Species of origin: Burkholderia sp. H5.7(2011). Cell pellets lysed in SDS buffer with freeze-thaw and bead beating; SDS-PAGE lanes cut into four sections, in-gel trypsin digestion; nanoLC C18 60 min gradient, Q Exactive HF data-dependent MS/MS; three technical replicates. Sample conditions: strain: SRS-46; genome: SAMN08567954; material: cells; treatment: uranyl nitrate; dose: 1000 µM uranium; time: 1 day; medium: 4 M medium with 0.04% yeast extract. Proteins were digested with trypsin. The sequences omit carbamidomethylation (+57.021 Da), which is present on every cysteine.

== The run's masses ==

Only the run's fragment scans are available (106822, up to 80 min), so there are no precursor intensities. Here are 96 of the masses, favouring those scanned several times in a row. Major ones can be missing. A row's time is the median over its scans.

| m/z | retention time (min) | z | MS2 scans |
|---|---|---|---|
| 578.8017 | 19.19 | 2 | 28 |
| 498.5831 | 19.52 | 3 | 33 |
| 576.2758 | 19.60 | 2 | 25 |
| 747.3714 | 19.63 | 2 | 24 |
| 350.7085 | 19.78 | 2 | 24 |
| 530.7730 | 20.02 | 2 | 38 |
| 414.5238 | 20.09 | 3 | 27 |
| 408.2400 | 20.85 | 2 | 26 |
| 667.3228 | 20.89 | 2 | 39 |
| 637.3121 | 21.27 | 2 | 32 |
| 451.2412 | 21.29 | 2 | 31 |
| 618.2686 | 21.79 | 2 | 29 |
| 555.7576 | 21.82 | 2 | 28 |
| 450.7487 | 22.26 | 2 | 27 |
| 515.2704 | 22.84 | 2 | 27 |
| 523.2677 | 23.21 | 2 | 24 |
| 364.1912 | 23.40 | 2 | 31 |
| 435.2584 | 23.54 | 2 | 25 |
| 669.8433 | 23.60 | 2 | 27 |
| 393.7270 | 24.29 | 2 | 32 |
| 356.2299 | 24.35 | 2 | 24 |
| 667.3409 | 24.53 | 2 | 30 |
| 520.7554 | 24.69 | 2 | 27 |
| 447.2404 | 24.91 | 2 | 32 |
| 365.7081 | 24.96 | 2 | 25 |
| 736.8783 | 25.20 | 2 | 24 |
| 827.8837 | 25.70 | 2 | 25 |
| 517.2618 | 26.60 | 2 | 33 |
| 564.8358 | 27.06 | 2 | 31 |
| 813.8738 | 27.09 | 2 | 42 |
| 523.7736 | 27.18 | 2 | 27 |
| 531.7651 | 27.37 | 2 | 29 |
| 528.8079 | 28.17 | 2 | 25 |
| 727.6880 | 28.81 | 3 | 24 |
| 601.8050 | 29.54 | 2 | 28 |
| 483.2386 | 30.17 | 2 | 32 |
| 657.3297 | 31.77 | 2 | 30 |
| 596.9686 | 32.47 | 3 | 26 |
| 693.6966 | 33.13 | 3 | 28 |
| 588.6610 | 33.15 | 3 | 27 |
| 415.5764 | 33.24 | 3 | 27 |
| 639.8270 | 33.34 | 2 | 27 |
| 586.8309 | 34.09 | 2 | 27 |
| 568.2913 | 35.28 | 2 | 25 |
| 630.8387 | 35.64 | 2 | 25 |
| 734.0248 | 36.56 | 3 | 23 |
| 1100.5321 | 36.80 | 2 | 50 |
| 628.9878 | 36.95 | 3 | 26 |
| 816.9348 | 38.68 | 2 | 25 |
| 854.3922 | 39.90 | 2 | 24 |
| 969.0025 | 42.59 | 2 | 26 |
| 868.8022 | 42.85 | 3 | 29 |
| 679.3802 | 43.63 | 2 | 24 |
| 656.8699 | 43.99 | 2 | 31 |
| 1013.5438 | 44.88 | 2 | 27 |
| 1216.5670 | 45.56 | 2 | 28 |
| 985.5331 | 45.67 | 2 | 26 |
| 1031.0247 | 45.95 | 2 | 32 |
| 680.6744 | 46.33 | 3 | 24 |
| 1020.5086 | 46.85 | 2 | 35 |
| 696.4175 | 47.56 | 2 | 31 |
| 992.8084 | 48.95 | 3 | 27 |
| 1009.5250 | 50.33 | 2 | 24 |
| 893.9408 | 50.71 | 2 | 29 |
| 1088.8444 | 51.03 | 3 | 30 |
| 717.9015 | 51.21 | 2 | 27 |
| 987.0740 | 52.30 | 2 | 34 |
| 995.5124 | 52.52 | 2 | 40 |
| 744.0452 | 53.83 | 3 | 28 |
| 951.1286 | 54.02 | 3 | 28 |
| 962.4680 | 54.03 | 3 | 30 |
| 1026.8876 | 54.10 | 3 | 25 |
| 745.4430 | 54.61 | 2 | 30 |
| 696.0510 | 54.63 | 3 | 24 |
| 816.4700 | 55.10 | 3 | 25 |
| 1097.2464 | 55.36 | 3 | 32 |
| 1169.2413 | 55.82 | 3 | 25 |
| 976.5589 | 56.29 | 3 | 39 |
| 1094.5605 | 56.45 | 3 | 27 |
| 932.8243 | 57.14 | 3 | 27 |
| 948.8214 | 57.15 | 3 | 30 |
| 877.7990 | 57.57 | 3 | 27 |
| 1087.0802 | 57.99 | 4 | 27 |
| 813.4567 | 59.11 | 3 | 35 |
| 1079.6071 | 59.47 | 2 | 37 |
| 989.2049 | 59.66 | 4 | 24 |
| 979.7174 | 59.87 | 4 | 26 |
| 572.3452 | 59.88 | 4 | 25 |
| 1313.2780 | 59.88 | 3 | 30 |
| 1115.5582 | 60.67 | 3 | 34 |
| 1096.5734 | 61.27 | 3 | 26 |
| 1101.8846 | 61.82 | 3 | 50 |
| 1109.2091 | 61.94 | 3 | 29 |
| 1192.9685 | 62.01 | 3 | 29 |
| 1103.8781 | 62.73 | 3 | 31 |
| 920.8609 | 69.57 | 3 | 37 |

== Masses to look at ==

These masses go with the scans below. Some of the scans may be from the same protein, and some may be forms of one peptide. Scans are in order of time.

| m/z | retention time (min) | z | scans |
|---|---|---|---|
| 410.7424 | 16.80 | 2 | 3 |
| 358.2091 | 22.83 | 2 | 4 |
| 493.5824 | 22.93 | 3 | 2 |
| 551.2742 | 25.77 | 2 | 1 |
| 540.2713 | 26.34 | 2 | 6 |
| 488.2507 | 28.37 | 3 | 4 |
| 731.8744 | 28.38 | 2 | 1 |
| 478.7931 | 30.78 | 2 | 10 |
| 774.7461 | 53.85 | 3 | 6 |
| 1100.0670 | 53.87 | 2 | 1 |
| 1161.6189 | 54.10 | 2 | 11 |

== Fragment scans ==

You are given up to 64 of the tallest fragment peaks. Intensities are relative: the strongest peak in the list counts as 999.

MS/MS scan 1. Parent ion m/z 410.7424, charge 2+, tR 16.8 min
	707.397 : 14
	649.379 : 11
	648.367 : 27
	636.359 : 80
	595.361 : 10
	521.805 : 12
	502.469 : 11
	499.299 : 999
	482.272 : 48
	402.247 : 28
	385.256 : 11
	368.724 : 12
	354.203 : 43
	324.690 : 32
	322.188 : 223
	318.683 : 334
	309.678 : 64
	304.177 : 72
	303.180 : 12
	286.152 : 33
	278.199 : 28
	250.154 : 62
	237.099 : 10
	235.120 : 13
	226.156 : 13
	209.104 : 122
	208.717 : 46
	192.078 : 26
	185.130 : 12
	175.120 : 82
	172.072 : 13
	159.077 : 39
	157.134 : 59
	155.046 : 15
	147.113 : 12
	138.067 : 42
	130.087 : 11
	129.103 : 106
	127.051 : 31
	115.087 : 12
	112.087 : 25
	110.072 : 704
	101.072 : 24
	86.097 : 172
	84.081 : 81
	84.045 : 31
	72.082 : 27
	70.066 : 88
Call: LAHPVQR
ID confidence: confident, 99%
Peak assignments:
m/z 70.066: Imm-P
m/z 72.082: Imm-V
m/z 84.045: Imm-Q-NH3
m/z 86.097: Imm-L/I
m/z 101.072: Imm-Q
m/z 110.072: Imm-H
m/z 112.087: Imm-R-NH3
m/z 157.134: a2
m/z 175.120: y1
m/z 185.130: b2
m/z 209.104: internal AH
m/z 235.120: internal HP
m/z 250.154: y4++
m/z 286.152: y2-NH3
m/z 303.180: y2
m/z 304.177: b3-H2O
m/z 318.683: y5++
m/z 322.188: b3
m/z 354.203: y6++
m/z 402.247: y3
m/z 482.272: y4-NH3
m/z 499.299: y4
m/z 636.359: y5
m/z 707.397: y6

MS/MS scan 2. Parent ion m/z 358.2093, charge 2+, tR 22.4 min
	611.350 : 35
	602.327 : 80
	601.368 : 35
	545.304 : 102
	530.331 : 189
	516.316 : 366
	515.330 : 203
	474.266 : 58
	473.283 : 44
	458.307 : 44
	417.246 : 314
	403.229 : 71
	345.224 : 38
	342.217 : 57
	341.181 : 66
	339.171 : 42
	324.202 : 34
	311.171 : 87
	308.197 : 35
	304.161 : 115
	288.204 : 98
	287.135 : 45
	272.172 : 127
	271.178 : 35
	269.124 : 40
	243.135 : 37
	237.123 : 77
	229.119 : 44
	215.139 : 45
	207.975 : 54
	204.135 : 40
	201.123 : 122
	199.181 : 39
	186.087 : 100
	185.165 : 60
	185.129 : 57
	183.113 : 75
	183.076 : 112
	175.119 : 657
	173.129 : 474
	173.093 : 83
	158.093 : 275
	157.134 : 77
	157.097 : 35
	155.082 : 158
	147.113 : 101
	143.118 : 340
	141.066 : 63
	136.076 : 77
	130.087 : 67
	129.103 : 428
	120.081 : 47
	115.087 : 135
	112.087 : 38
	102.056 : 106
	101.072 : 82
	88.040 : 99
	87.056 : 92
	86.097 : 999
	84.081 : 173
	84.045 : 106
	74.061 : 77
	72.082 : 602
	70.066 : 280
Call: IGGALER
ID confidence: tentative, 40%
Alternative assignments: LGAGELR (doubtful, 25%); LGALGER (doubtful, 5%)
Peak assignments under the best match:
m/z 84.045: Imm-E-H2O
m/z 86.097: Imm-L/I
m/z 102.056: Imm-E
m/z 112.087: Imm-R-NH3
m/z 143.118: a2
m/z 158.093: y1-NH3
m/z 175.119: y1
m/z 186.087: internal GGA
m/z 287.135: y2-NH3
m/z 304.161: y2
m/z 417.246: y3
m/z 545.304: y5
m/z 602.327: y6

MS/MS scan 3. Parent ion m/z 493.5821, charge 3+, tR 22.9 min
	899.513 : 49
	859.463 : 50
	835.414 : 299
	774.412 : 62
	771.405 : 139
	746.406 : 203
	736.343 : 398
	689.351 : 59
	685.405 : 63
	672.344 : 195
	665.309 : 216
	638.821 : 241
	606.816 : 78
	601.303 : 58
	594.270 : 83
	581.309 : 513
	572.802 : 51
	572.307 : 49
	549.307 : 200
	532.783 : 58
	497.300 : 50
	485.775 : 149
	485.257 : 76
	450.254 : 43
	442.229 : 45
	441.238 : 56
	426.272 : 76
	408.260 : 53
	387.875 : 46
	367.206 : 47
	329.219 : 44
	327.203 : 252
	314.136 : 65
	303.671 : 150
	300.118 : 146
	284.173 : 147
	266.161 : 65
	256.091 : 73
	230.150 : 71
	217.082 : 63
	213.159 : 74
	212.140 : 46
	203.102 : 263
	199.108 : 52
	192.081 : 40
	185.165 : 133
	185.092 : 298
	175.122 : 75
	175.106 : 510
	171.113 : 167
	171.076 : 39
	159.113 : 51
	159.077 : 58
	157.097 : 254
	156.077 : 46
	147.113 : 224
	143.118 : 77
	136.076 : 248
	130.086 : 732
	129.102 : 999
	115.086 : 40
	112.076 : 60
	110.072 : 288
Call: TTDPTKVAAYM[+15.9949]HK
ID confidence: confident, 99%
Peak assignments:
m/z 110.072: Imm-H
m/z 129.102: y1-H2O
m/z 130.086: y1-NH3
m/z 136.076: Imm-Y
m/z 143.118: internal VA-CO
m/z 147.113: y1
m/z 171.113: internal VA
m/z 175.106: a2
m/z 185.092: b2-H2O
m/z 199.108: internal PT
m/z 203.102: b2
m/z 212.140: internal TK-H2O
m/z 217.082: internal TD
m/z 230.150: internal TK
m/z 266.161: y2-H2O
m/z 284.173: y2
m/z 300.118: b3-H2O
m/z 314.136: internal TDP
m/z 327.203: internal PTK
m/z 329.219: internal TKV
m/z 367.206: y3-CH4SO
m/z 387.875: y10+++
m/z 426.272: internal PTKV
m/z 442.229: internal DPTK
m/z 532.783: y9++
m/z 549.307: y10-CH4SO++
m/z 572.307: y10-H2O++
m/z 572.802: y10-NH3++
m/z 581.309: y10++
m/z 594.270: y4
m/z 638.821: y11++
m/z 665.309: y5
m/z 672.344: y6-CH4SO
m/z 689.351: y12++
m/z 736.343: y6
m/z 835.414: y7
m/z 899.513: y8-CH4SO

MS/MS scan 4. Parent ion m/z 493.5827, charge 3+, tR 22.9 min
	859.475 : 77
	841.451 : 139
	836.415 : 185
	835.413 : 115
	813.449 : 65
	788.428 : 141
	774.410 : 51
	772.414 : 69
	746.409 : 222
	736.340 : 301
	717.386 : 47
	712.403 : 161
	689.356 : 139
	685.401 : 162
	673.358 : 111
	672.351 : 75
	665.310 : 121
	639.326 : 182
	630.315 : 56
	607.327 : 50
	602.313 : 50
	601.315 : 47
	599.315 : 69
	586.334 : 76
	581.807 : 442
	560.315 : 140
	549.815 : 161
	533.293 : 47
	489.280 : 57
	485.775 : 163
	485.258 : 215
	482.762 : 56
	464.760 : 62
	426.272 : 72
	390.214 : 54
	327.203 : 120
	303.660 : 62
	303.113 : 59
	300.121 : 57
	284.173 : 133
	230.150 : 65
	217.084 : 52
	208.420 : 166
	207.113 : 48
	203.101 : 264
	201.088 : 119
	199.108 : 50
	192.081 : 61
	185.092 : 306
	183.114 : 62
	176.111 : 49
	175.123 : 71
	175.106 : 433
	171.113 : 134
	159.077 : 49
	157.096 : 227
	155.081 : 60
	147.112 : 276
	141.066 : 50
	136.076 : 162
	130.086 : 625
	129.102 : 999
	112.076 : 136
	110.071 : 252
Same precursor as scan 3 and at about the same time. Recurring here: that scan's b2, y1, y2, y5, y6, y7 and y12++.
Call: TTDPTKVAAYM[+15.9949]HK
ID confidence: confident, 99%
Peak assignments:
m/z 110.071: Imm-H
m/z 129.102: y1-H2O
m/z 130.086: y1-NH3
m/z 136.076: Imm-Y
m/z 147.112: y1
m/z 175.106: a2
m/z 176.111: a2 M+1
m/z 185.092: b2-H2O
m/z 203.101: b2
m/z 284.173: y2
m/z 300.121: b3-H2O
m/z 327.203: internal PTK
m/z 426.272: internal PTKV
m/z 630.315: y11-NH3++
m/z 665.310: y5
m/z 672.351: y6-CH4SO
m/z 689.356: y12++
m/z 736.340: y6
m/z 835.413: y7

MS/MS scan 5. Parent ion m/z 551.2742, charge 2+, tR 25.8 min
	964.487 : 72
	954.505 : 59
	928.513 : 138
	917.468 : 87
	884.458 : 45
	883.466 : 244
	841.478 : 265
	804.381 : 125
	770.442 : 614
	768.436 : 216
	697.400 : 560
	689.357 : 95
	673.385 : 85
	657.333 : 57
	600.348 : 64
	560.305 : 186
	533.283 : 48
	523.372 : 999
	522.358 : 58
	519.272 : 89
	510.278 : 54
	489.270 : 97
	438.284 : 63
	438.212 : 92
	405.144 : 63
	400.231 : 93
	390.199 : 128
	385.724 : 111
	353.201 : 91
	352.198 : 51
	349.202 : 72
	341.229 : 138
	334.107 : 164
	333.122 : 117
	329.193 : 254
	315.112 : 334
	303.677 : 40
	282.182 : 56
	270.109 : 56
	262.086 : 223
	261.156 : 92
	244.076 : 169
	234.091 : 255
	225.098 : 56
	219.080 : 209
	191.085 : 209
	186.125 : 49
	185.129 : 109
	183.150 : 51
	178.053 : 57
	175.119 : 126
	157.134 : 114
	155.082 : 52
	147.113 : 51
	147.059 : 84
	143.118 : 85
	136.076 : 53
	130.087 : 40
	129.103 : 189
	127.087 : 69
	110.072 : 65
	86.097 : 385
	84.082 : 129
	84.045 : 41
Call: M[+15.9949]ADAPSIAGPR
ID confidence: confident, 99%
Peak assignments:
m/z 86.097: Imm-L/I
m/z 155.082: b2-CH4SO
m/z 175.119: y1
m/z 191.085: a2
m/z 219.080: b2
m/z 270.109: b3-CH4SO
m/z 329.193: y3
m/z 334.107: b3
m/z 349.202: y7++
m/z 400.231: y4
m/z 405.144: b4
m/z 519.272: precursor-CH4SO++
m/z 600.348: y6
m/z 697.400: y7
m/z 768.436: y8
m/z 883.466: y9
m/z 954.505: y10

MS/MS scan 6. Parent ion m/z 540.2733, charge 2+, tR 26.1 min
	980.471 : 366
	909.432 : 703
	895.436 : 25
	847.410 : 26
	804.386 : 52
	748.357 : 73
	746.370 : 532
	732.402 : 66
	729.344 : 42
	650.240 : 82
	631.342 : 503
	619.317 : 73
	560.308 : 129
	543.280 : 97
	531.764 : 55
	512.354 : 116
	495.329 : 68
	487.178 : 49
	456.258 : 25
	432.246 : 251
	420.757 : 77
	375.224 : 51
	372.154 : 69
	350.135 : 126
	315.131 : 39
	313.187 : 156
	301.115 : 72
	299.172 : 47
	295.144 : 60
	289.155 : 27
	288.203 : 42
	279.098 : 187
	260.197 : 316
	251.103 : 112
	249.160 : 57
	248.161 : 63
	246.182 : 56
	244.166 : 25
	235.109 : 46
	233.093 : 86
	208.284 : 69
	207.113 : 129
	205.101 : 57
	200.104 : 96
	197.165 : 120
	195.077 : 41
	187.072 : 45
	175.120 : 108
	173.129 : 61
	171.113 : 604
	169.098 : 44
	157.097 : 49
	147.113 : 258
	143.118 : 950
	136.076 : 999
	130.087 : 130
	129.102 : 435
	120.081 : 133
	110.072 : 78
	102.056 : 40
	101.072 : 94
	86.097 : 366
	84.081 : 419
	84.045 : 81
Call: VAYDAQGDLK
ID confidence: confident, 99%
Peak assignments:
m/z 84.045: Imm-Q-NH3
m/z 84.081: Imm-K-NH3
m/z 86.097: Imm-L/I
m/z 101.072: Imm-Q
m/z 129.102: y1-H2O
m/z 130.087: y1-NH3
m/z 136.076: Imm-Y
m/z 143.118: a2
m/z 147.113: y1
m/z 171.113: b2
m/z 187.072: internal DA
m/z 200.104: internal AQ
m/z 207.113: internal AY-CO
m/z 235.109: internal AY
m/z 251.103: internal YD-CO
m/z 260.197: y2
m/z 279.098: internal YD
m/z 301.115: internal QGD
m/z 315.131: internal DAQ
m/z 350.135: internal AYD
m/z 372.154: internal DAQG
m/z 375.224: y3
m/z 432.246: y4
m/z 531.764: precursor-NH3++
m/z 543.280: y5-NH3
m/z 560.308: y5
m/z 631.342: y6
m/z 729.344: y7-NH3
m/z 746.370: y7
m/z 909.432: y8
m/z 980.471: y9

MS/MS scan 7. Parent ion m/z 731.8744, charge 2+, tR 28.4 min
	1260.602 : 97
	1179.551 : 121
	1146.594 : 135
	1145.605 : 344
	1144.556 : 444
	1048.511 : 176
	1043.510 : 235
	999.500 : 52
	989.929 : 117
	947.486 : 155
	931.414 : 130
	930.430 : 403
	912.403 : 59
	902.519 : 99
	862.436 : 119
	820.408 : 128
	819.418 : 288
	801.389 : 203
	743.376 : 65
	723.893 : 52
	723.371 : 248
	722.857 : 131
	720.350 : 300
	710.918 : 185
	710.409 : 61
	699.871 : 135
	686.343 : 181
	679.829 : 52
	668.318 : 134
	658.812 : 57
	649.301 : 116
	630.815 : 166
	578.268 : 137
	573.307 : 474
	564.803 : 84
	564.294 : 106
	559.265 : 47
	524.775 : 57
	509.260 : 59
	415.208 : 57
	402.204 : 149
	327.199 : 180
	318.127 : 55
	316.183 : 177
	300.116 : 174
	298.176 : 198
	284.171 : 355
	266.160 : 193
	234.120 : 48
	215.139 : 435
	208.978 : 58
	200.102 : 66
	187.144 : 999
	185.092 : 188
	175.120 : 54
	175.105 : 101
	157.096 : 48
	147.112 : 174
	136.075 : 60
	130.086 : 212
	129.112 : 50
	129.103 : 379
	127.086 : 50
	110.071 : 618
Relative to scan 3, this peptide measures about 15.99 Da lighter. The peaks in common include scan 3's y1 and y2. Moved by the same mass, divided by the ion's charge: scan 3's y4 to 578.268, y6 to 720.350, y7 to 819.418, y10++ to 573.307, y11++ to 630.815.
Call: TTDPTKVAAYMHK
ID confidence: confident, 99%
Peak assignments:
m/z 110.071: Imm-H
m/z 129.103: y1-H2O
m/z 130.086: y1-NH3
m/z 136.075: Imm-Y
m/z 147.112: y1
m/z 175.105: a2
m/z 185.092: b2-H2O
m/z 266.160: y2-H2O
m/z 284.171: y2
m/z 300.116: b3-H2O
m/z 318.127: b3
m/z 327.199: internal PTK
m/z 415.208: y3
m/z 524.775: b10++
m/z 564.294: y10-H2O++
m/z 564.803: y10-NH3++
m/z 573.307: y10++
m/z 578.268: y4
m/z 630.815: y11++
m/z 649.301: y5
m/z 658.812: b12++
m/z 720.350: y6
m/z 722.857: precursor-H2O++
m/z 723.371: precursor-NH3++
m/z 743.376: b7
m/z 819.418: y7
m/z 1048.511: b10
m/z 1145.605: y10
m/z 1179.551: b11

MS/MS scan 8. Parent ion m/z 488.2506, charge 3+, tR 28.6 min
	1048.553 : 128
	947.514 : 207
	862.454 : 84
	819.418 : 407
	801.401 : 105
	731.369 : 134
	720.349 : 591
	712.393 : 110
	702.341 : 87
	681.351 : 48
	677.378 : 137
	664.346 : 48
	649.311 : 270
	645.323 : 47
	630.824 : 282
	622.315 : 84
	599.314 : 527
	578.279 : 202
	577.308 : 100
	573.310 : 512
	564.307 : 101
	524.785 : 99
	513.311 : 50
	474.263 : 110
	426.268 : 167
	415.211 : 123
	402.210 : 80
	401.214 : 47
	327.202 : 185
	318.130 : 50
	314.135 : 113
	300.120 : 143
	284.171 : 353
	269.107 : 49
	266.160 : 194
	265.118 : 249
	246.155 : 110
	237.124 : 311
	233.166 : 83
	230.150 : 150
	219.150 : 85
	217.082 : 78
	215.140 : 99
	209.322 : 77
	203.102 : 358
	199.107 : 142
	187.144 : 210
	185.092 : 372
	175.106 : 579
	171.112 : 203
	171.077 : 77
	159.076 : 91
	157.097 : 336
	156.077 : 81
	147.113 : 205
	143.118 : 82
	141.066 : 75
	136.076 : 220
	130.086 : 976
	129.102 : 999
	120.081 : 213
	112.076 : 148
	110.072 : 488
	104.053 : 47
Same neutral mass as scan 7, at another charge and at about the same time. The peaks in common include that scan's y2, y3, y4, y5, y6, y7, y10++ and y11++.
Call: TTDPTKVAAYMHK
ID confidence: confident, 99%
Peak assignments:
m/z 104.053: Imm-M
m/z 110.072: Imm-H
m/z 129.102: y1-H2O
m/z 130.086: y1-NH3
m/z 136.076: Imm-Y
m/z 143.118: internal VA-CO
m/z 147.113: y1
m/z 171.112: internal VA
m/z 175.106: a2
m/z 185.092: b2-H2O
m/z 199.107: internal PT
m/z 203.102: b2
m/z 217.082: internal TD
m/z 230.150: internal TK
m/z 266.160: y2-H2O
m/z 269.107: internal MH
m/z 284.171: y2
m/z 300.120: b3-H2O
m/z 314.135: internal TDP
m/z 318.130: b3
m/z 327.202: internal PTK
m/z 415.211: y3
m/z 426.268: internal PTKV
m/z 474.263: y8++
m/z 524.785: y9++
m/z 564.307: y10-H2O++
m/z 573.310: y10++
m/z 578.279: y4
m/z 622.315: y11-NH3++
m/z 630.824: y11++
m/z 649.311: y5
m/z 681.351: y12++
m/z 720.349: y6
m/z 819.418: y7
m/z 947.514: y8
m/z 1048.553: y9

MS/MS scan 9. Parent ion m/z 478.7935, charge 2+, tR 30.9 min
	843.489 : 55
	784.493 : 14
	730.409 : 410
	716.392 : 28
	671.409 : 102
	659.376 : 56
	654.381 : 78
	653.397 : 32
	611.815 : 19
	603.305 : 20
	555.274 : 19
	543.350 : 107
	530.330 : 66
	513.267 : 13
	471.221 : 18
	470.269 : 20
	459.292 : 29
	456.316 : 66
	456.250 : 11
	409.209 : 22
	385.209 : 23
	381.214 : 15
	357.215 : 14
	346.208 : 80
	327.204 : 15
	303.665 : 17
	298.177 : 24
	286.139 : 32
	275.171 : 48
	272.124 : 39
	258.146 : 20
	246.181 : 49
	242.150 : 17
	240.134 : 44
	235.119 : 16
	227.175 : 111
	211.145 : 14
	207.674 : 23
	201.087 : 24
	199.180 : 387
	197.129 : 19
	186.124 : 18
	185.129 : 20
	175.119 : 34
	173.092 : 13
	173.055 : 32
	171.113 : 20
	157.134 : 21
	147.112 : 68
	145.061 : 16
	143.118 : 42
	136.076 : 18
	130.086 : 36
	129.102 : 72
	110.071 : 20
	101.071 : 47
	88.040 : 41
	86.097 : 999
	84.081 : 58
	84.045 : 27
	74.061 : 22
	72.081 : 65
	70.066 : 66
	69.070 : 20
Call: unknown

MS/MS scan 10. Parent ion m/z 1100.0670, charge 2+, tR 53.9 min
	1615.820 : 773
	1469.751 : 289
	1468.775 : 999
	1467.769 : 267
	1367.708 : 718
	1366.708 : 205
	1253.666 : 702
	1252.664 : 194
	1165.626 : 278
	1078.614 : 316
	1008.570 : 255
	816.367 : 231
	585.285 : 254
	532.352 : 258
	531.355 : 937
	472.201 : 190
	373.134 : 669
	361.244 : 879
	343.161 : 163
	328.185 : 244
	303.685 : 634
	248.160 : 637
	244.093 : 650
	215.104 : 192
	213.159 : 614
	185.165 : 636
Call: IVDQEFTNSSATDFLGILTK
ID confidence: confident, 99%
Peak assignments:
m/z 185.165: a2
m/z 213.159: b2
m/z 215.104: internal VD
m/z 244.093: internal DQ
m/z 248.160: y2
m/z 328.185: b3
m/z 343.161: internal VDQ
m/z 361.244: y3
m/z 373.134: internal DQE
m/z 472.201: internal VDQE
m/z 531.355: y5
m/z 585.285: b5
m/z 816.367: b7-NH3
m/z 1078.614: y10
m/z 1165.626: y11
m/z 1252.664: y12
m/z 1366.708: y13
m/z 1467.769: y14

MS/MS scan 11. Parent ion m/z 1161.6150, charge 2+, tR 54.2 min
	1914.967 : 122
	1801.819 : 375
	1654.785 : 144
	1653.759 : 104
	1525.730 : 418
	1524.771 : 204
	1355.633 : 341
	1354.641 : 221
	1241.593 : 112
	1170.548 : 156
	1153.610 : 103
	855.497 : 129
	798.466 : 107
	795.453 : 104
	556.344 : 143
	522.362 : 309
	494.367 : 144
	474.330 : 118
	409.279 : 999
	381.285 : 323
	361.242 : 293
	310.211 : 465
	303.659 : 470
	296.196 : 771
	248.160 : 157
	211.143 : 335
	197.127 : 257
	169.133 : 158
Call: IPVVLFEGINAGDSDYSAIITK
ID confidence: confident, 99%
Peak assignments:
m/z 169.133: internal PV-CO
m/z 197.127: internal PV
m/z 211.143: b2
m/z 248.160: y2
m/z 296.196: internal PVV
m/z 310.211: b3
m/z 361.242: y3
m/z 381.285: a4
m/z 409.279: b4
m/z 474.330: y4
m/z 494.367: a5
m/z 522.362: b5
m/z 556.344: internal PVVLF
m/z 795.453: y7
m/z 798.466: b7
m/z 855.497: b8
m/z 1354.641: y13
m/z 1524.771: y15

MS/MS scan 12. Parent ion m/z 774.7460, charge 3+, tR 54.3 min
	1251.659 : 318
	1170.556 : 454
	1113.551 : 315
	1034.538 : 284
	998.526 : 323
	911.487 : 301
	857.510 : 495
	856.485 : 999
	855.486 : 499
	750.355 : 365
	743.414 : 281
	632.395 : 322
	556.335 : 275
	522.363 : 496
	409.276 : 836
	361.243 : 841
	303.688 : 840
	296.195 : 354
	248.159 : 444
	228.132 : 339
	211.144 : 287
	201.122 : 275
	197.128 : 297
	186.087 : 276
Same neutral mass as scan 11, in a different charge state and at about the same time. Shared peaks include that scan's b2, b4, b5, b8, y2 and y3.
Call: IPVVLFEGINAGDSDYSAIITK
ID confidence: fairly confident, 90%
Peak assignments:
m/z 211.144: b2
m/z 248.159: y2
m/z 296.195: internal PVV
m/z 361.243: y3
m/z 409.276: b4
m/z 522.363: b5
m/z 632.395: y6
m/z 855.486: b8

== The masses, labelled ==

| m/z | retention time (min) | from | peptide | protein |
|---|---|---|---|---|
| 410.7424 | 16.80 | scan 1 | LAHPVQR | Beta-ketoacyl-[acyl-carrier-protein] synthase III N-terminal domain-containing protein (A0ABD6Q814) |
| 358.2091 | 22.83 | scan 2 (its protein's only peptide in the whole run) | IGGALER (only a guess) | Molybdopterin-binding domain of aldehyde dehydrogenase family protein (A0AA89C9I7), if the peptide is right (rests on one peptide) |
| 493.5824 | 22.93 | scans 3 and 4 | TTDPTKVAAYM[+15.9949]HK | Branched-chain amino acid ABC transporter substrate-binding protein (A0AAX2RU39) |
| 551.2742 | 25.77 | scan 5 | M[+15.9949]ADAPSIAGPR | a variant or close relative of Beta-ketoacyl-[acyl-carrier-protein] synthase III N-terminal domain-containing protein (A0ABD6Q814) |
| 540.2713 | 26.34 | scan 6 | VAYDAQGDLK | Branched-chain amino acid ABC transporter substrate-binding protein (A0AAX2RU39) |
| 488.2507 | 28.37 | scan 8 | TTDPTKVAAYMHK | Branched-chain amino acid ABC transporter substrate-binding protein (A0AAX2RU39) |
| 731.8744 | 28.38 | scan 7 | TTDPTKVAAYMHK | Branched-chain amino acid ABC transporter substrate-binding protein (A0AAX2RU39) |
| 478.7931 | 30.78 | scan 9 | no label | - |
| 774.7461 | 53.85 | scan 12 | IPVVLFEGINAGDSDYSAIITK | Branched-chain amino acid ABC transporter substrate-binding protein (A0AAX2RU39) |
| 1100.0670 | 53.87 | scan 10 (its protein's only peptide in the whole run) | IVDQEFTNSSATDFLGILTK | Branched chain amino acid ABC transporter substrate-binding protein (A0A1B4Q0J9) (rests on one peptide) |
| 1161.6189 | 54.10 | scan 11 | IPVVLFEGINAGDSDYSAIITK | Branched-chain amino acid ABC transporter substrate-binding protein (A0AAX2RU39) |

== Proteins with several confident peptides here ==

- Scans 1 and 5: 2 peptides of Beta-ketoacyl-[acyl-carrier-protein] synthase III N-terminal domain-containing protein (BGV66_06745, A0ABD6Q814, Burkholderia ubonensis) or of its close relatives.
- Scans 3, 4, 6, 7, 8, 11 and 12: 3 peptides of Branched-chain amino acid ABC transporter substrate-binding protein (E3D37_05175, A0AAX2RU39, Burkholderia cepacia). These scans cover residues 193-214, 322-334 and 344-353 of its 372 residues.